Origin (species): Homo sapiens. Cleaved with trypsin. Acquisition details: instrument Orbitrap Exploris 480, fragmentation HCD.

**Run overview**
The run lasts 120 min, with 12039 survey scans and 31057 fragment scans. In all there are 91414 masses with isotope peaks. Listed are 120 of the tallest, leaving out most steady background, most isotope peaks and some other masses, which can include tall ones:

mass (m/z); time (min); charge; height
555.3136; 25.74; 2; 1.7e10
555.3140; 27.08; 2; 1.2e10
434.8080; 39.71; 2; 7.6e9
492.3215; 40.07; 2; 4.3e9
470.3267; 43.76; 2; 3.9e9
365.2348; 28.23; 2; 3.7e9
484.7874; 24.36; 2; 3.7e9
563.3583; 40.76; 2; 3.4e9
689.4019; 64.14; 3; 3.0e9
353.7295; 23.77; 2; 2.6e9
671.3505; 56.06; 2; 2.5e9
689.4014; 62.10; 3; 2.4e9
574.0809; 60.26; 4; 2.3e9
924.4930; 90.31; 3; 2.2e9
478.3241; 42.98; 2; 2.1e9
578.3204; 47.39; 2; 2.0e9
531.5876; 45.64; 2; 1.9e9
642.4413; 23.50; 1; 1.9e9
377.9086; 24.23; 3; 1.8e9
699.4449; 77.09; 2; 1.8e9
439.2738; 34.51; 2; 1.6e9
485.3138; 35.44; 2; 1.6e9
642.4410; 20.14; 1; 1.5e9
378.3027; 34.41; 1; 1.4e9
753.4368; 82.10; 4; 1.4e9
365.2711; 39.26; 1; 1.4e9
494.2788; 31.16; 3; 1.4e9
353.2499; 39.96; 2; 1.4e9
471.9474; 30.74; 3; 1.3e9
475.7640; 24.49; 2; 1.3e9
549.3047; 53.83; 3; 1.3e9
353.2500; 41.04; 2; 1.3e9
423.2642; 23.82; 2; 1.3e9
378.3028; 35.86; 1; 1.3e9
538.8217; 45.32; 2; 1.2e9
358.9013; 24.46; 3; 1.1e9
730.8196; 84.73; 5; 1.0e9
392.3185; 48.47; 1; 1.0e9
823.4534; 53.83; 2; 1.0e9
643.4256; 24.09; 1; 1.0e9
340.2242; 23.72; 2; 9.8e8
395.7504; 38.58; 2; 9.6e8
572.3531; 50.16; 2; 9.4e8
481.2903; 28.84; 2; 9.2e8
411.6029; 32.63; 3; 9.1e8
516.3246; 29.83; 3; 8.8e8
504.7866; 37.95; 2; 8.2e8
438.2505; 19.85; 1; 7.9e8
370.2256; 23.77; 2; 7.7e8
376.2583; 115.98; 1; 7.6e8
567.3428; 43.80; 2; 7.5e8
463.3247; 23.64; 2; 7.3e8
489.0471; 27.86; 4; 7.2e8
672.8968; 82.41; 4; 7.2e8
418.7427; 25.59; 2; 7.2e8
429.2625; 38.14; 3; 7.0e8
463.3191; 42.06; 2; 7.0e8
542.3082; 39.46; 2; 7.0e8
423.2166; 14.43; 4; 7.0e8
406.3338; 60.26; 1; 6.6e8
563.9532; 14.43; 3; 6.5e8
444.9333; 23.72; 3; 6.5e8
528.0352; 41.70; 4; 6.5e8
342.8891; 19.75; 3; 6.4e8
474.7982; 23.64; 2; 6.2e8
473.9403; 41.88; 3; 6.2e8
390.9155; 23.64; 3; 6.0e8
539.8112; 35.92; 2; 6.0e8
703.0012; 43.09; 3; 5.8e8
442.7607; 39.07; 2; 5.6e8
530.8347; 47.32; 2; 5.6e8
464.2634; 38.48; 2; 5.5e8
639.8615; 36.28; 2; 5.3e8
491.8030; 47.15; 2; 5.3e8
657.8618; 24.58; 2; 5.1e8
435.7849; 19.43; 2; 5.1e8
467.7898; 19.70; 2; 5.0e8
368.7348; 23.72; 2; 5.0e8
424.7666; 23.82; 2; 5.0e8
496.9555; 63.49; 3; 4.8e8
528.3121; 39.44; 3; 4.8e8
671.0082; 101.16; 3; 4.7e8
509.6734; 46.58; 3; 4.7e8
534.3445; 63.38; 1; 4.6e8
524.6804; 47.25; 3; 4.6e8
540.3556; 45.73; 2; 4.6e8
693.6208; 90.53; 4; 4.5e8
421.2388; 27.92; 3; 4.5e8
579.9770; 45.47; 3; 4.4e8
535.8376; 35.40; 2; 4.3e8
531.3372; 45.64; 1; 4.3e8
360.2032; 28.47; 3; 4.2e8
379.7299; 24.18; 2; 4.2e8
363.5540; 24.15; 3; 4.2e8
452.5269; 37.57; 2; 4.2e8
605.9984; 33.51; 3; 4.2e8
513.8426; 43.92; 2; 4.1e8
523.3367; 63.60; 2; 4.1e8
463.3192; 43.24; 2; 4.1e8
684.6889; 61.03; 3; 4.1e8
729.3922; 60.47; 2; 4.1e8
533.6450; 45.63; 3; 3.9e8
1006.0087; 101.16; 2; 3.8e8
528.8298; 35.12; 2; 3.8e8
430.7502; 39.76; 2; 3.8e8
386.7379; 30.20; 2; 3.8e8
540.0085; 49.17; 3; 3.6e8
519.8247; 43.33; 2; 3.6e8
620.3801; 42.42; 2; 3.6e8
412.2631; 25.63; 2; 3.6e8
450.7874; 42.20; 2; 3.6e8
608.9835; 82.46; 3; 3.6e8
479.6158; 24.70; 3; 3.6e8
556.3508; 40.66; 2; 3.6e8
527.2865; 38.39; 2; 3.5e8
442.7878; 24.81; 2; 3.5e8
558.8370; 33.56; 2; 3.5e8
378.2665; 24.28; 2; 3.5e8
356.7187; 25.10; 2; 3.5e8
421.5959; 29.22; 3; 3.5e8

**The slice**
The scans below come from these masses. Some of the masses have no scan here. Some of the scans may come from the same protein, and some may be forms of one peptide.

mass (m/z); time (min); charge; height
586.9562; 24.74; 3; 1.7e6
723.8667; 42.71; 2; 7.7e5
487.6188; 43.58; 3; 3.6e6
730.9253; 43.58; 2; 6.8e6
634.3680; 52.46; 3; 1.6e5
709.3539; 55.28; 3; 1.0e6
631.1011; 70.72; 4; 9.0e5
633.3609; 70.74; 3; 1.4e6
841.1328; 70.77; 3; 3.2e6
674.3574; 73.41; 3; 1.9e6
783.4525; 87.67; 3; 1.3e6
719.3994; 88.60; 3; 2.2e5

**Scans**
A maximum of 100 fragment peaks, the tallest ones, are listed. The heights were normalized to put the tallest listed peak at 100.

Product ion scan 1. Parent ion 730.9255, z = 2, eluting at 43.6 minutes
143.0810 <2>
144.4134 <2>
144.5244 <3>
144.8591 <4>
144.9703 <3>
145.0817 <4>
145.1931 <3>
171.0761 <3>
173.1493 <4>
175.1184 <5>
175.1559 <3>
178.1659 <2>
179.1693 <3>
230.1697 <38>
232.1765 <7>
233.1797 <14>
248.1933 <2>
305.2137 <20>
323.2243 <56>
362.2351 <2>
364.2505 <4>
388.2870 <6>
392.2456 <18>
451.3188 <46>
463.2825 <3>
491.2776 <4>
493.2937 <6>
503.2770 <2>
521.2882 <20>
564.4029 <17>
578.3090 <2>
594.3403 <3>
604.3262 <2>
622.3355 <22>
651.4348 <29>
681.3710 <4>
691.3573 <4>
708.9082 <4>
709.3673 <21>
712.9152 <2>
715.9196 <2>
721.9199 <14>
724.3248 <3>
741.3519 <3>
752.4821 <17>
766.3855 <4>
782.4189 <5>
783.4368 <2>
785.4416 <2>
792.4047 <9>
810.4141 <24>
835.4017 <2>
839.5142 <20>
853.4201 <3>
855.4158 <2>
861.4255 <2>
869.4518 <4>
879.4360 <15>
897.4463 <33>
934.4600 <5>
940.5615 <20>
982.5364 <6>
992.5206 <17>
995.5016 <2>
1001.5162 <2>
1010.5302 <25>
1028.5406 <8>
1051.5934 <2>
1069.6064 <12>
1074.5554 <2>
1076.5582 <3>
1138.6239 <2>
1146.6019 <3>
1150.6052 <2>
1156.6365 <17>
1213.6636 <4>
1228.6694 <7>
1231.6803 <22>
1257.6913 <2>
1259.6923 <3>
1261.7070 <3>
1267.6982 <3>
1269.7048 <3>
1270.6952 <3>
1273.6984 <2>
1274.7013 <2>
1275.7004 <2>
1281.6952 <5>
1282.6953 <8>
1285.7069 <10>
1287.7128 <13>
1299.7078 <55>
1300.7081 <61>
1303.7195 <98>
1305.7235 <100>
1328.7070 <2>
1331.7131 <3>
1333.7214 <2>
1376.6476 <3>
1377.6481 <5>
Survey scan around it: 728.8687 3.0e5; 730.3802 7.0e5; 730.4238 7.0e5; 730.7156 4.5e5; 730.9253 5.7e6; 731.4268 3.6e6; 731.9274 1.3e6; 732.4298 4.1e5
Rank 1: [TMTpro]-SETSTSLK[TMTpro] (0.99)
Source protein: Collagen alpha-1(XII) chain (COL12A1, Q99715)
Fragment annotation: 451.32: y1; 897.45: b6; 651.43: y3; 1010.53: b7; 810.41: b5; 622.34: b3; 709.37: b4; 839.51: y5; 940.56: y6; 305.21: tag ion; 521.29: b2; 392.25: b1; 564.40: y2; 752.48: y4; 992.52: b7-H2O; 879.44: b6-H2O; 721.92: precursor-H2O^2; 1069.61: y7; 792.40: b5-H2O; 982.54: a7; 493.29: a2; 782.42: a5; 869.45: a6; 364.25: a1; 691.36: b4-H2O; 681.37: a4; 594.34: a3; 1051.59: y7-H2O; 604.33: b3-H2O; 503.28: b2-H2O

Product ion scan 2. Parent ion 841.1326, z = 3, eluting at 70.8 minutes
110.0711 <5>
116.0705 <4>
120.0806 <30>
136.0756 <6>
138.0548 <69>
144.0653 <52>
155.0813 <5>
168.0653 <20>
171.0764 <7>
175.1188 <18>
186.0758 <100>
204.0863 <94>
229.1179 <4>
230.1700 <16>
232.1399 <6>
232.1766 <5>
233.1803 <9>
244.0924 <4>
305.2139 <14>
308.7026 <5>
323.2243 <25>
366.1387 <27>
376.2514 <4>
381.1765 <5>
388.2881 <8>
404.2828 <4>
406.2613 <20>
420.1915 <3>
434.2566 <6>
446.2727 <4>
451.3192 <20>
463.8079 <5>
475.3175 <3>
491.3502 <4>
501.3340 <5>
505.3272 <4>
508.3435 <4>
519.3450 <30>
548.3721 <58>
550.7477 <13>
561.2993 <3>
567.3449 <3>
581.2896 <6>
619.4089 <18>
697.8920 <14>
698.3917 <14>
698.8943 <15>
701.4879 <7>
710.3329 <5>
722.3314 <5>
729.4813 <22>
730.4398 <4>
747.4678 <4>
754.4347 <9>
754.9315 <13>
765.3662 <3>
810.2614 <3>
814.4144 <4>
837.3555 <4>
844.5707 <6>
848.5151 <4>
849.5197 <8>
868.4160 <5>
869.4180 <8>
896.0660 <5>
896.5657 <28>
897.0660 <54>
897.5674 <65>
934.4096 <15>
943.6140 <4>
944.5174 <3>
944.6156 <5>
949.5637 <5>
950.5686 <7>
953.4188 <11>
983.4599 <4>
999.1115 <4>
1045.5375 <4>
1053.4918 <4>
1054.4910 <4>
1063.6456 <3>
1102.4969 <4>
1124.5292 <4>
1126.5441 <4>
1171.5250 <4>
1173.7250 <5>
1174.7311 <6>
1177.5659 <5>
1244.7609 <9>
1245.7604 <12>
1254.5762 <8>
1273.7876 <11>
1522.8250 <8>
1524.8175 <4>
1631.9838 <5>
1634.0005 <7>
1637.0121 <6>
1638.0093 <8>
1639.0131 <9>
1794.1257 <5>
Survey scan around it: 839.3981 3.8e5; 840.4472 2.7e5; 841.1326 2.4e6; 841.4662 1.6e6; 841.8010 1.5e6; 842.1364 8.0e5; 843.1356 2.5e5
Rank 1: [TMTpro]-TLPILTTQAPK[TMTpro] + O-linked sugar of composition HexNAc2Hex2 (+730.264 Da) (site open) (0.90)
Source protein: Collagen alpha-1(XII) chain (COL12A1, Q99715)
Fragment annotation: 186.08: HexNAc-H2O oxonium; 204.09: HexNAc oxonium; 138.05: HexNAc fragment oxonium; 548.37: y2; 144.07: HexNAc fragment oxonium; 519.35: b2; 366.14: HexHexNAc oxonium; 729.48: b4; 406.26: b1; 168.07: HexNAc-2H2O oxonium; 451.32: y1; 619.41: y3; 305.21: tag ion; 701.49: a4; 501.33: b2-H2O; 949.56: y6; 896.07: Y0^2; 747.47: y4; 848.52: y5; 730.44: y4-NH3; 491.35: a2; 943.61: b6

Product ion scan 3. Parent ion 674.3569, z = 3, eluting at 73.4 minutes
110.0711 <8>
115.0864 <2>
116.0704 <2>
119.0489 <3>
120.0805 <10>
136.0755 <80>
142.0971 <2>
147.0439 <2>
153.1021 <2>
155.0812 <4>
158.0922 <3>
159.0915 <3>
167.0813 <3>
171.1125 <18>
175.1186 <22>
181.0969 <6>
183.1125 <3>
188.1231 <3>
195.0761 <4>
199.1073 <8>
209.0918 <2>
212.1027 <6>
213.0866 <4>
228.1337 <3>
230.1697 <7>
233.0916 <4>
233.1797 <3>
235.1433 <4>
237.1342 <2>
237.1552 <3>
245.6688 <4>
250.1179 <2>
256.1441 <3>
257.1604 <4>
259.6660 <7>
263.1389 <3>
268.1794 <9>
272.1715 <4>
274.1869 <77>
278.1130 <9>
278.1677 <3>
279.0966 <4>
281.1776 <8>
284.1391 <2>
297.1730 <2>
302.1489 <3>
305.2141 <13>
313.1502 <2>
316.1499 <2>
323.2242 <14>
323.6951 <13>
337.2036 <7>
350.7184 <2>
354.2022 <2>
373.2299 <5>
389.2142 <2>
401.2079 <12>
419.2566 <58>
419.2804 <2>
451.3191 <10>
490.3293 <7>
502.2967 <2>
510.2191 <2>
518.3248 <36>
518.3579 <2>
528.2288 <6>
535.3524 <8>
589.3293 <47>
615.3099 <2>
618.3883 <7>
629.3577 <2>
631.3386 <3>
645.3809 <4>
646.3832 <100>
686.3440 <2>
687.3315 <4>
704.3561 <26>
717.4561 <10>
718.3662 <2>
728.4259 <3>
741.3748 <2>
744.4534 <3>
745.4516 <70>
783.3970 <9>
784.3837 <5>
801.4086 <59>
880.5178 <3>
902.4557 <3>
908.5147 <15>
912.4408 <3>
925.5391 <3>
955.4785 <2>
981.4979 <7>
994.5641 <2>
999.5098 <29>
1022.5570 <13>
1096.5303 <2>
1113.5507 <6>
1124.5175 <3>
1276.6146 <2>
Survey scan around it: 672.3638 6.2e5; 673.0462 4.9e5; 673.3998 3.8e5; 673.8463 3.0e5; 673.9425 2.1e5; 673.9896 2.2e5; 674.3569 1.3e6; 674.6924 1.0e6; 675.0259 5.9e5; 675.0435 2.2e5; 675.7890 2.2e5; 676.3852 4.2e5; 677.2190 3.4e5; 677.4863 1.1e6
Rank 1: [TMTpro]-NVQVYNPTPN[Deamidated]SLDVR (0.99)
Source protein: Collagen alpha-1(XII) chain (COL12A1, Q99715)
Fragment annotation: 646.38: b3; 136.08: Y immonium; 274.19: y2; 745.45: b4; 801.41: y7; 419.26: b1; 589.33: y5; 518.32: b2; 999.51: y9; 704.36: y6; 175.12: y1; 171.11: int. PT-CO; 908.51: b5; 1022.56: b6; 305.21: tag ion; 401.21: y7^2; 717.46: a4; 278.11: int. YN; 783.40: y7-H2O; 199.11: int. PT; 490.33: a2; 618.39: a3; 981.50: y9-H2O; 528.23: int. PN[Deamidated]SLD; 1113.55: y10; 212.10: int. NP; 181.10: int. PT-H2O; 784.38: y7-NH3; 235.14: int. VY-CO; 213.09: int. PN[Deamidated]; 257.16: y2-NH3; 687.33: y6-NH3; 728.43: b4-NH3; 880.52: a5; 902.46: y8; 263.14: int. VY; 228.13: int. VQ; 158.09: y1-NH3; 994.56: a6; 1096.53: y10-NH3; 389.21: y3; 686.34: y6-H2O; 250.12: int. YN-CO; 1276.61: y11; 316.15: int. N[Deamidated]SL; 629.36: b3-NH3; 313.15: int. NPT; 502.30: y4

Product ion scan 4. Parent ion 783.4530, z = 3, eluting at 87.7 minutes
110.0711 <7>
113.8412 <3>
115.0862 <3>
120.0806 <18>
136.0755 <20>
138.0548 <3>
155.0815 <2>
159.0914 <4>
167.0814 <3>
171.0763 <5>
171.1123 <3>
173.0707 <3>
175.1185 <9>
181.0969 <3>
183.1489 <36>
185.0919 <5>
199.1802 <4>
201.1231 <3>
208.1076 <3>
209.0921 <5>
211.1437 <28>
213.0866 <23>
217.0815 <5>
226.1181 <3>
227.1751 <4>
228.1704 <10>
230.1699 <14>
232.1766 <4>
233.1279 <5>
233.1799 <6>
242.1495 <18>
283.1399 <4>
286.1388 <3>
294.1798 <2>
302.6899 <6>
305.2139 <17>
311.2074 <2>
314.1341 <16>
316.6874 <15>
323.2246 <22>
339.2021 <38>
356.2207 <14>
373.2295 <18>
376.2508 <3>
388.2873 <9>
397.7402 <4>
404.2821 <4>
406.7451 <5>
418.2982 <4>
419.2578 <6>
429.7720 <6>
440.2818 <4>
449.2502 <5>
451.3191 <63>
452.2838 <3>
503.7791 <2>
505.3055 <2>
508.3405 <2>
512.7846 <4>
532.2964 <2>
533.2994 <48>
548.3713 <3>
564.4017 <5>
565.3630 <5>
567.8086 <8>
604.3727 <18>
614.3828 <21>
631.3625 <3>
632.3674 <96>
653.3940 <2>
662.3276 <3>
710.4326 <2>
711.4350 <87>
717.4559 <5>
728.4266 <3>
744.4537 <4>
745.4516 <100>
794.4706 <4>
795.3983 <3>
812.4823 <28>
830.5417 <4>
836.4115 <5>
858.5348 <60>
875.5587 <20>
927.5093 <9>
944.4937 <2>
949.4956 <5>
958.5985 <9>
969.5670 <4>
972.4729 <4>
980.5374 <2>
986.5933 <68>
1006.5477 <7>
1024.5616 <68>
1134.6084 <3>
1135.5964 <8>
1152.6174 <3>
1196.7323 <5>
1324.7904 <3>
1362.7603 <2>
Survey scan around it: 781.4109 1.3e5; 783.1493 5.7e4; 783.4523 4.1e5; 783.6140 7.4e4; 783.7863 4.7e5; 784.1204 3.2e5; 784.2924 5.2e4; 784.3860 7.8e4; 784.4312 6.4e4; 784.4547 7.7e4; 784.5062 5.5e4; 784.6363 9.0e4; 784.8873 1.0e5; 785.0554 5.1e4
Rank 1: [TMTpro]-NNVILQPLQPDTPYK[TMTpro] (0.99)
Source protein: Collagen alpha-1(XII) chain (COL12A1, Q99715)
Fragment annotation: 745.45: b4; 632.37: b3; 711.44: y3; 1024.56: y6; 986.59: b6; 451.32: y1; 858.53: b5; 533.30: b2; 339.20: int. LQP; 183.15: int. PL-CO; 812.48: y4; 211.14: int. PL; 213.09: int. PD; 614.38: y2; 136.08: Y immonium; 242.15: int. LQ; 604.37: a3; 305.21: tag ion; 314.13: int. PDT; 356.22: y3^2; 958.60: a6; 927.51: y5; 567.81: y7-H2O^2; 1135.60: y7-NH3; 1006.55: y6-H2O; 419.26: b1; 717.46: a4; 217.08: int. DT; 1196.73: b8; 185.09: int. PD-CO; 406.75: y4^2; 512.78: y6^2; 830.54: a5; 199.18: int. IL-CO; 397.74: y4-H2O^2; 227.18: int. IL; 969.57: b6-NH3; 794.47: y4-H2O; 1134.61: y7-H2O; 1152.62: y7; 1324.79: b9; 452.28: int. ILQP; 226.12: int. QP; 728.43: b4-NH3; 505.31: a2; 1362.76: y9; 503.78: y6-H2O^2

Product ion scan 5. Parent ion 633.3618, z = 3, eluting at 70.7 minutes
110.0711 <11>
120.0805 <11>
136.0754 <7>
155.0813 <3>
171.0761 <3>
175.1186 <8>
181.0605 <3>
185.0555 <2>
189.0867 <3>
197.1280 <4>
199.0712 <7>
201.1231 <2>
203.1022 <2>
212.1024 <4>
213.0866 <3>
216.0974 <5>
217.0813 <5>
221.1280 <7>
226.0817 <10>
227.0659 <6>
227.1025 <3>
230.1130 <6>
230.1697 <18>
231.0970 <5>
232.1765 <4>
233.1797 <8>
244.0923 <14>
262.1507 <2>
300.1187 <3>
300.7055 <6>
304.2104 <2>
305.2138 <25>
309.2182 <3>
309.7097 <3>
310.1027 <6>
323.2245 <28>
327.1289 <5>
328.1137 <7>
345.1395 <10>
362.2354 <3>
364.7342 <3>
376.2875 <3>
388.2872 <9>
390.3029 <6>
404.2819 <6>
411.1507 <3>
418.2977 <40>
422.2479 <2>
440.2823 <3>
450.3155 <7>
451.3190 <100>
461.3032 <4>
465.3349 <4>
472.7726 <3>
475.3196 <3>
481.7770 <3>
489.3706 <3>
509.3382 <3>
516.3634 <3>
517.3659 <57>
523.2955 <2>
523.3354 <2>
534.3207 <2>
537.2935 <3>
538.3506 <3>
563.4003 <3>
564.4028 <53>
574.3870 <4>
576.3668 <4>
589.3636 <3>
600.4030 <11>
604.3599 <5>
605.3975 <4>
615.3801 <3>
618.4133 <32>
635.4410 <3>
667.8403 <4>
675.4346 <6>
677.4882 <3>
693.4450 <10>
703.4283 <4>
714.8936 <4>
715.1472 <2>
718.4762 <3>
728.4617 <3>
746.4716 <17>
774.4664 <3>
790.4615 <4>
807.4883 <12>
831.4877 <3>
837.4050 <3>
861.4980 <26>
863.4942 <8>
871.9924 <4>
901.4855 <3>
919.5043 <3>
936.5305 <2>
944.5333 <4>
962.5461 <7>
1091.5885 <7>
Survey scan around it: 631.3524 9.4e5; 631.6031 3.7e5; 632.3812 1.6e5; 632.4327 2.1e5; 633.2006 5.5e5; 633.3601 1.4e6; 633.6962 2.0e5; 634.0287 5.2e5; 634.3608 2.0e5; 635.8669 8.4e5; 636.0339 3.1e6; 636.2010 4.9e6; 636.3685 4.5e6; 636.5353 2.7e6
Rank 1: [TMTpro]-LVTQDTENELK[TMTpro] (0.99)
Source protein: Signal transducer and activator of transcription 5A (STAT5A, P42229) (or a close relative)
Fragment annotation: 451.32: y1; 517.37: b2; 564.40: y2; 418.30: b1; 618.41: b3; 861.50: b5; 305.21: tag ion; 746.47: b4; 244.09: int. QD; 807.49: y4; 600.40: b3-H2O; 693.45: y3; 345.14: int. TQD; 199.07: int. DT-H2O; 962.55: b6; 1091.59: b7; 675.43: y3-H2O; 230.11: int. TQ; 390.30: a1; 327.13: int. TQD-H2O; 231.10: int. TE; 216.10: int. QD-CO; 217.08: int. DT; 944.53: b6-H2O; 212.10: int. TQ-H2O; 790.46: y4-NH3; 728.46: b4-H2O; 919.50: y5-NH3; 489.37: a2; 718.48: a4; 213.09: int. TE-H2O; 189.09: int. DT-CO; 936.53: y5; 203.10: int. TE-CO; 201.12: int. VT

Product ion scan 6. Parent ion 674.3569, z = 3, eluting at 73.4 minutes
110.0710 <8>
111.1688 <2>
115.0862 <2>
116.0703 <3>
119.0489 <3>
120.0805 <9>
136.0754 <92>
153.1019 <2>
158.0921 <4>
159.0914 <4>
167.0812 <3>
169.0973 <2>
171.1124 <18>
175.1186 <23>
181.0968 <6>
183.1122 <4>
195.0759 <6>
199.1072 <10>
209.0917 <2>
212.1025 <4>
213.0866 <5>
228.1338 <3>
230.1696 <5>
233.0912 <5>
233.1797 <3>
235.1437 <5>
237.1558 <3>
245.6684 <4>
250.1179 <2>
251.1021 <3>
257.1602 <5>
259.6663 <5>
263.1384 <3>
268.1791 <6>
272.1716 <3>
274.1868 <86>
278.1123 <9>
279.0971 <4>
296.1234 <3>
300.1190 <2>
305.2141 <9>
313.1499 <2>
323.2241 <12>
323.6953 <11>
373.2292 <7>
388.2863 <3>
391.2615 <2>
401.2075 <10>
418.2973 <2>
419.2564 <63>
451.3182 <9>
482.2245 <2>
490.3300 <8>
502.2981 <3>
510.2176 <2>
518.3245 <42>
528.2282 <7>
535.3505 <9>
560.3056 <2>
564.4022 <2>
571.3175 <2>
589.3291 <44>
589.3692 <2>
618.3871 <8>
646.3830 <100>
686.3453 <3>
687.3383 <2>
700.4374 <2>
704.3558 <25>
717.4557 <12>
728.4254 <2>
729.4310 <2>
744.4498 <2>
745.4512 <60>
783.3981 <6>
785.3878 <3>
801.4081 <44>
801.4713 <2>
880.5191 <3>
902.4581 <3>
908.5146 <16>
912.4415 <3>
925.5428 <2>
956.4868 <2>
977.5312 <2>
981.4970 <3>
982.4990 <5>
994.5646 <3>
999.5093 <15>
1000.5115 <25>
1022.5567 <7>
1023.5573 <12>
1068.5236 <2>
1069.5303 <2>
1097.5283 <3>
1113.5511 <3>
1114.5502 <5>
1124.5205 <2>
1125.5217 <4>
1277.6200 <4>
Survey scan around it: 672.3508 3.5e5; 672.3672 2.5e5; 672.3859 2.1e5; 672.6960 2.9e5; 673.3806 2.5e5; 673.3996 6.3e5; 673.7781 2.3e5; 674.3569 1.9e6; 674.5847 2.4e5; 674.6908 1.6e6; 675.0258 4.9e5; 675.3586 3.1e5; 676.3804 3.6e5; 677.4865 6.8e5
Same precursor as scan 3 and at about the same time. The peaks in common include scan 3's y4, y5, y6, y7, y7^2, y8, y9 and y10.
Rank 1: [TMTpro]-NVQVYNPTPN[Deamidated]SLDVR (0.99)
Source protein: Collagen alpha-1(XII) chain (COL12A1, Q99715)
Fragment annotation: 646.38: b3; 136.08: Y immonium; 274.19: y2; 419.26: b1; 745.45: b4; 589.33: y5; 801.41: y7; 518.32: b2; 704.36: y6; 175.12: y1; 171.11: int. PT-CO; 908.51: b5; 999.51: y9; 717.46: a4; 401.21: y7^2; 199.11: int. PT; 305.21: tag ion; 278.11: int. YN; 490.33: a2; 618.39: a3; 1022.56: b6; 528.23: int. PN[Deamidated]SLD; 783.40: y7-H2O; 181.10: int. PT-H2O; 235.14: int. VY-CO; 257.16: y2-NH3; 213.09: int. PN[Deamidated]; 158.09: y1-NH3; 212.10: int. NP; 228.13: int. VQ; 981.50: y9-H2O; 880.52: a5; 502.30: y4; 994.56: a6; 263.14: int. VY; 902.46: y8; 686.35: y6-H2O; 1113.55: y10; 391.26: a1; 250.12: int. YN-CO; 728.43: b4-NH3; 571.32: y5-H2O; 300.12: int. PN[Deamidated]S; 313.15: int. NPT

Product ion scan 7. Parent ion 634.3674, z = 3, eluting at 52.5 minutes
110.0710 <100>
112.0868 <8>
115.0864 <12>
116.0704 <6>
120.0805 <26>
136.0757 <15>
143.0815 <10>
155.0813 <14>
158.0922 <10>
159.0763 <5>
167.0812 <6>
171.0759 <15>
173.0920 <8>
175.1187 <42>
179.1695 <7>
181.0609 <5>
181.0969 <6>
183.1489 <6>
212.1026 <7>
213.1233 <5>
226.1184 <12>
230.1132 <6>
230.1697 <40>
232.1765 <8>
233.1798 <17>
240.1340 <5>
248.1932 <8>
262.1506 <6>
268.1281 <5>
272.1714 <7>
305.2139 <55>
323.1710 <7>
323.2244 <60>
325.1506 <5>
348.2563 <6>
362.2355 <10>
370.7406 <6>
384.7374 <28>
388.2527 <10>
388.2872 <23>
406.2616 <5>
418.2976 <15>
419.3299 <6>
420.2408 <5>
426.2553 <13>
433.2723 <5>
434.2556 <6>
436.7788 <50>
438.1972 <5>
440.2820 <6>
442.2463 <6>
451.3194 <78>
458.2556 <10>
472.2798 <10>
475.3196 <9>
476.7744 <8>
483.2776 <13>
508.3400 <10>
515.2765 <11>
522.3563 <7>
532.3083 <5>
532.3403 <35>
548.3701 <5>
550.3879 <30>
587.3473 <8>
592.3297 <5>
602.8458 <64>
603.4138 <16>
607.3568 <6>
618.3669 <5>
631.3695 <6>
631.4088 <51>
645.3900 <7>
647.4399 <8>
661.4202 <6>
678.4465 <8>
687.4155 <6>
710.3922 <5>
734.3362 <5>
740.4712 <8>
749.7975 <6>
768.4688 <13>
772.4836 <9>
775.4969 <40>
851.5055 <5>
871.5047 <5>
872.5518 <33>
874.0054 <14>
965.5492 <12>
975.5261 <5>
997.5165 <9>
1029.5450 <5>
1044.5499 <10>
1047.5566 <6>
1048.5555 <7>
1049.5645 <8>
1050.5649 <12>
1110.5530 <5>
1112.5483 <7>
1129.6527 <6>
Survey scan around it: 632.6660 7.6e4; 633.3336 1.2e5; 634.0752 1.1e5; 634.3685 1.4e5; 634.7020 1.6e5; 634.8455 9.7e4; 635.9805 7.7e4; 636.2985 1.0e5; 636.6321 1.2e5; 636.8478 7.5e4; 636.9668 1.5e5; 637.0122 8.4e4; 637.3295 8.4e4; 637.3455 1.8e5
Rank 1: [TMTpro]-LNVHM[Oxidation]NPPQVK[TMTpro] (0.99)
Source protein: Signal transducer and activator of transcription 5A (STAT5A, P42229) (or a close relative)
Fragment annotation: 110.07: H immonium; 451.32: y1; 305.21: tag ion; 631.41: b3; 436.78: y5^2; 775.50: y4; 532.34: b2; 872.55: y5; 550.39: y2; 384.74: b4^2; 603.41: a3; 418.30: b1; 768.47: b4; 965.55: b6-CH4SO; 515.28: b6^2; 458.26: b5^2; 388.25: y4^2; 678.45: y3; 740.47: a4; 323.17: int. PPQ; 661.42: y3-NH3; 851.51: b5-CH4SO; 1029.55: b6

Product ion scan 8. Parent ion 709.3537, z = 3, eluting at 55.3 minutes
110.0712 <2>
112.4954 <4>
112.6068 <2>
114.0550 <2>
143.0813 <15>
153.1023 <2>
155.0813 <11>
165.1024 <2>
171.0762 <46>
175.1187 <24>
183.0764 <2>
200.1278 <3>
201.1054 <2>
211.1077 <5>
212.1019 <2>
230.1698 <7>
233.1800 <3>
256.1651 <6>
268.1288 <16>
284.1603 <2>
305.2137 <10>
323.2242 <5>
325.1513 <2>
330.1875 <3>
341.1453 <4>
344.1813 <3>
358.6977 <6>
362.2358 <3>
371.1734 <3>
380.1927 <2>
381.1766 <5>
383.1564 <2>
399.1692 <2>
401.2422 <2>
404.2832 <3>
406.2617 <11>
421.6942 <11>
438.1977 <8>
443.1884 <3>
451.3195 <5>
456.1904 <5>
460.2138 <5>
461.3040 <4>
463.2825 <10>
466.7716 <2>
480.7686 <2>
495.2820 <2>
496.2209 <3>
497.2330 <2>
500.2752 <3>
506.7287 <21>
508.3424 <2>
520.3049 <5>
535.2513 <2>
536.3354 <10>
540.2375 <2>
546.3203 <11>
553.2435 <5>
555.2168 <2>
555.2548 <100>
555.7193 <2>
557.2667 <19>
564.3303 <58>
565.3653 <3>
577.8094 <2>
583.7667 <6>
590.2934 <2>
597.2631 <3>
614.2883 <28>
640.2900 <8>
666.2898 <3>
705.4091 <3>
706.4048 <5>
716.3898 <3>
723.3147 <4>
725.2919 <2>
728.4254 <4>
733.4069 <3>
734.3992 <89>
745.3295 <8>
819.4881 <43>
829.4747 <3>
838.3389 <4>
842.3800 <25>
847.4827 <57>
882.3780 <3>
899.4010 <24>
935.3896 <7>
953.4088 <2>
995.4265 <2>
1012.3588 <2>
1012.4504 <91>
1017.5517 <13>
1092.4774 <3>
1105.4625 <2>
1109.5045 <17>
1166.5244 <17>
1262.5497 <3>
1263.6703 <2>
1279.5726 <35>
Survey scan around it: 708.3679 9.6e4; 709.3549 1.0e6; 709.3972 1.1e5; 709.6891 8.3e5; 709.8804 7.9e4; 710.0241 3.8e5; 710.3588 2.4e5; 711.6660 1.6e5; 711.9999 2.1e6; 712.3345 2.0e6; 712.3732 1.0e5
Rank 1: [TMTpro]-TGTP[Oxidation]GLP[Oxidation]GPP[Oxidation]GPMGPP[Oxidation]GDR (0.75); else none of these (0.25)
Source protein: Collagen alpha-1(XII) chain (COL12A1, Q99715), if the peptide is right
Fragment annotation: 555.25: y11^2; 1012.45: y10; 734.40: b5; 564.33: b3; 847.48: b6; 171.08: int. P[Oxidation]G; 819.49: a6; 1279.57: y13; 614.29: y6; 842.38: y8; 899.40: y9; 175.12: y1; 506.73: y10^2; 557.27: y5; 1166.52: y12; 1109.50: y11; 268.13: int. P[Oxidation]GP; 143.08: int. P[Oxidation]G-CO; 1017.55: b8; 546.32: b3-H2O; 421.69: y8^2; 406.26: b1; 155.08: int. GP; 536.34: a3; 463.28: b2; 305.21: tag ion; 640.29: y13^2; 438.20: int. P[Oxidation]GPP[Oxidation]G; 745.33: y7; 583.77: y12^2; 211.11: int. PP[Oxidation]; 456.19: int. P[Oxidation]GPMG; 706.40: a5; 460.21: y4; 553.24: int. PP[Oxidation]GPMG; 381.18: int. P[Oxidation]GPP[Oxidation]; 496.22: int. PP[Oxidation]GPM; 1262.55: y13-NH3; 1092.48: y11-NH3; 597.26: y6-NH3; 882.38: y9-NH3; 443.19: y4-NH3; 716.39: b5-H2O; 829.47: b6-H2O; 995.43: y10-NH3; 284.16: int. P[Oxidation]GL; 383.16: int. PP[Oxidation]GD; 325.15: int. GPP[Oxidation]G; 540.24: y5-NH3; 399.17: int. P[Oxidation]GPM; 535.25: int. P[Oxidation]GPP[Oxidation]GP

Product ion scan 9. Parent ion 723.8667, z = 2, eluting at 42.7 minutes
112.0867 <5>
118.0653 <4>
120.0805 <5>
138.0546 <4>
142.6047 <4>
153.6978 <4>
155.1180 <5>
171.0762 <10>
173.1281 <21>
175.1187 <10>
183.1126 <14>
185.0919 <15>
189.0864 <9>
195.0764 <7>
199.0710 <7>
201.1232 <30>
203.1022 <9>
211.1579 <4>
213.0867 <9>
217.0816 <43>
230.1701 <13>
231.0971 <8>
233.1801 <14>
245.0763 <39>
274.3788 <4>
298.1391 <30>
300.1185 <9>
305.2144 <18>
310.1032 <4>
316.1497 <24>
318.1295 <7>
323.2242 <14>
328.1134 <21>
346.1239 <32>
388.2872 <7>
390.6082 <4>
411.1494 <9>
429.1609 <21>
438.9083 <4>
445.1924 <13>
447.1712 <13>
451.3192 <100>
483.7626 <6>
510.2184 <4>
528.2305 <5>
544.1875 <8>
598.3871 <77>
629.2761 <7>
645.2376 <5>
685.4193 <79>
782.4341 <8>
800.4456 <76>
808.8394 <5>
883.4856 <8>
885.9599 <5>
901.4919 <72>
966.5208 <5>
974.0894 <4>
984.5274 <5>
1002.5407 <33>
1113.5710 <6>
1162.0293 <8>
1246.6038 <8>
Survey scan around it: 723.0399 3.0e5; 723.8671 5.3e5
Rank 1: VTDETTDSFK[TMTpro] (0.99)
Source protein: Collagen alpha-1(XII) chain (COL12A1, Q99715)
Fragment annotation: 451.32: y1; 685.42: y3; 598.39: y2; 800.45: y4; 901.49: y5; 217.08: int. TD; 245.08: int. DE; 1002.54: y6; 346.12: int. TDE; 298.14: b3-H2O; 201.12: b2; 316.15: b3; 173.13: a2; 328.11: int. TDE-H2O; 305.21: tag ion; 185.09: int. TT-H2O; 183.11: b2-H2O; 445.19: b4; 447.17: int. TDET; 189.09: int. TD-CO; 213.09: int. ET-H2O; 203.10: int. TT; 300.12: int. TTD-H2O; 1246.60: y8; 883.49: y5-H2O; 782.43: y4-H2O; 231.10: int. ET; 199.07: int. TD-H2O; 318.13: int. TTD; 629.28: b6-H2O; 1113.57: y7-H2O; 528.23: b5-H2O; 120.08: F immonium; 984.53: y6-H2O

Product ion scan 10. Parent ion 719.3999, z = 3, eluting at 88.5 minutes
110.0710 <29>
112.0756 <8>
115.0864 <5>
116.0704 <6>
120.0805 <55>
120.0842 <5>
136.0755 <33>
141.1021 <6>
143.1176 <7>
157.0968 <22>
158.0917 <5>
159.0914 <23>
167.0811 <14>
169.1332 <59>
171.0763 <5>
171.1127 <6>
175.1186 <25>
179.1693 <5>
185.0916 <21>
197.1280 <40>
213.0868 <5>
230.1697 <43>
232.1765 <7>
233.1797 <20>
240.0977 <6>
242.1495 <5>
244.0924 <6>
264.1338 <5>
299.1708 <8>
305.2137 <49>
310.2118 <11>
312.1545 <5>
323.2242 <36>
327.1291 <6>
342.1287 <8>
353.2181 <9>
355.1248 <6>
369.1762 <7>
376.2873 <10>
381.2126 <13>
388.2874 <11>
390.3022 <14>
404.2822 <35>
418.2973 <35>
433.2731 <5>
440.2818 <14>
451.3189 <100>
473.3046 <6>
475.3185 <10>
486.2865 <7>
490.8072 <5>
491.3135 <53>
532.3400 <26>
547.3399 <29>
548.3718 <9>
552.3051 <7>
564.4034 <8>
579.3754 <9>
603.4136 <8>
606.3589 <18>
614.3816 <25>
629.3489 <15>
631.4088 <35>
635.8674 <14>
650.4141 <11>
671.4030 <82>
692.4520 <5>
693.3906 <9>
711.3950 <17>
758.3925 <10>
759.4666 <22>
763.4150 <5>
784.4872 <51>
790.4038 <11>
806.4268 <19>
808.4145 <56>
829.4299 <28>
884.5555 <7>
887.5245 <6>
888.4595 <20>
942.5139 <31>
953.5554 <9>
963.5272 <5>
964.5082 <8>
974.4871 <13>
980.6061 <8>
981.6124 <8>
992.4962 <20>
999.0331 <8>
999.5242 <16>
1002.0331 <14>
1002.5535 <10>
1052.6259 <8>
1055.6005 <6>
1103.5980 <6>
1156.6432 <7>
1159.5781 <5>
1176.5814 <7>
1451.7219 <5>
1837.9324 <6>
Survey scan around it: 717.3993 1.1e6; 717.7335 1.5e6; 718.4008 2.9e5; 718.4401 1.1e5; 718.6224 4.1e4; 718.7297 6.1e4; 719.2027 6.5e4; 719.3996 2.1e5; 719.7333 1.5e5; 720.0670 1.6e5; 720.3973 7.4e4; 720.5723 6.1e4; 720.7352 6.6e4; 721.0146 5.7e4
Rank 1: [TMTpro]-VSW[Oxidation]DPSPSPVLGYK[TMTpro] (0.90)
Source protein: Collagen alpha-1(XII) chain (COL12A1, Q99715)
Fragment annotation: 451.32: y1; 671.40: y3; 808.41: b4; 491.31: b2; 784.49: y4; 305.21: tag ion; 404.28: b1; 136.08: Y immonium; 614.38: y2; 159.09: W immonium; 992.50: b6; 381.21: int. PSPV; 974.49: b6-H2O; 790.40: b4-H2O; 310.21: int. PVL; 376.29: a1; 693.39: b3; 964.51: a6; 981.61: y6 iso1; 980.61: y6; 369.18: int. PSPS; 1176.58: b8; 473.30: b2-H2O; 490.81: y6^2

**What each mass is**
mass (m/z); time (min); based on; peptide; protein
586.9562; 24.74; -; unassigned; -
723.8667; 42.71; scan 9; VTDETTDSFK[TMTpro]; COL12A1
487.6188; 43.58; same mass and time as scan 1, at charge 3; [TMTpro]-SETSTSLK[TMTpro]; COL12A1
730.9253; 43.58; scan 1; [TMTpro]-SETSTSLK[TMTpro]; COL12A1
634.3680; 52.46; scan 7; [TMTpro]-LNVHM[Oxidation]NPPQVK[TMTpro]; STAT5A (or a close relative)
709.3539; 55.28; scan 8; [TMTpro]-TGTP[Oxidation]GLP[Oxidation]GPP[Oxidation]GPMGPP[Oxidation]GDR (uncertain); COL12A1, if the peptide is right
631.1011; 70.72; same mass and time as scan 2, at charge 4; [TMTpro]-TLPILTTQAPK[TMTpro] plus O-linked sugar of composition HexNAc2Hex2 (+730.264 Da), site not determined; COL12A1
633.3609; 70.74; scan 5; [TMTpro]-LVTQDTENELK[TMTpro]; STAT5A (or a close relative)
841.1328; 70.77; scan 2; [TMTpro]-TLPILTTQAPK[TMTpro] with O-linked sugar of composition HexNAc2Hex2 (+730.264 Da); the site is not settled; COL12A1
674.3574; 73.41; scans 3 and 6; [TMTpro]-NVQVYNPTPN[Deamidated]SLDVR; COL12A1
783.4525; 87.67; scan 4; [TMTpro]-NNVILQPLQPDTPYK[TMTpro]; COL12A1
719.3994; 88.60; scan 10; [TMTpro]-VSW[Oxidation]DPSPSPVLGYK[TMTpro]; COL12A1

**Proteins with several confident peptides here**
- Scans 1, 2, 3, 4, 6, 9 and 10: 6 peptides of Collagen alpha-1(XII) chain (COL12A1, Q99715). These scans cover residues 731-740, 1615-1622, 1743-1753, 1939-1953, 2078-2092 and 2134-2147 of its 3063 residues. Scan 8 may belong here too.
- Scans 5 and 7: 2 peptides of Signal transducer and activator of transcription 5A (STAT5A, P42229). These scans cover residues 153-163 and 360-370 of its 794 residues. Each could also come from a close relative.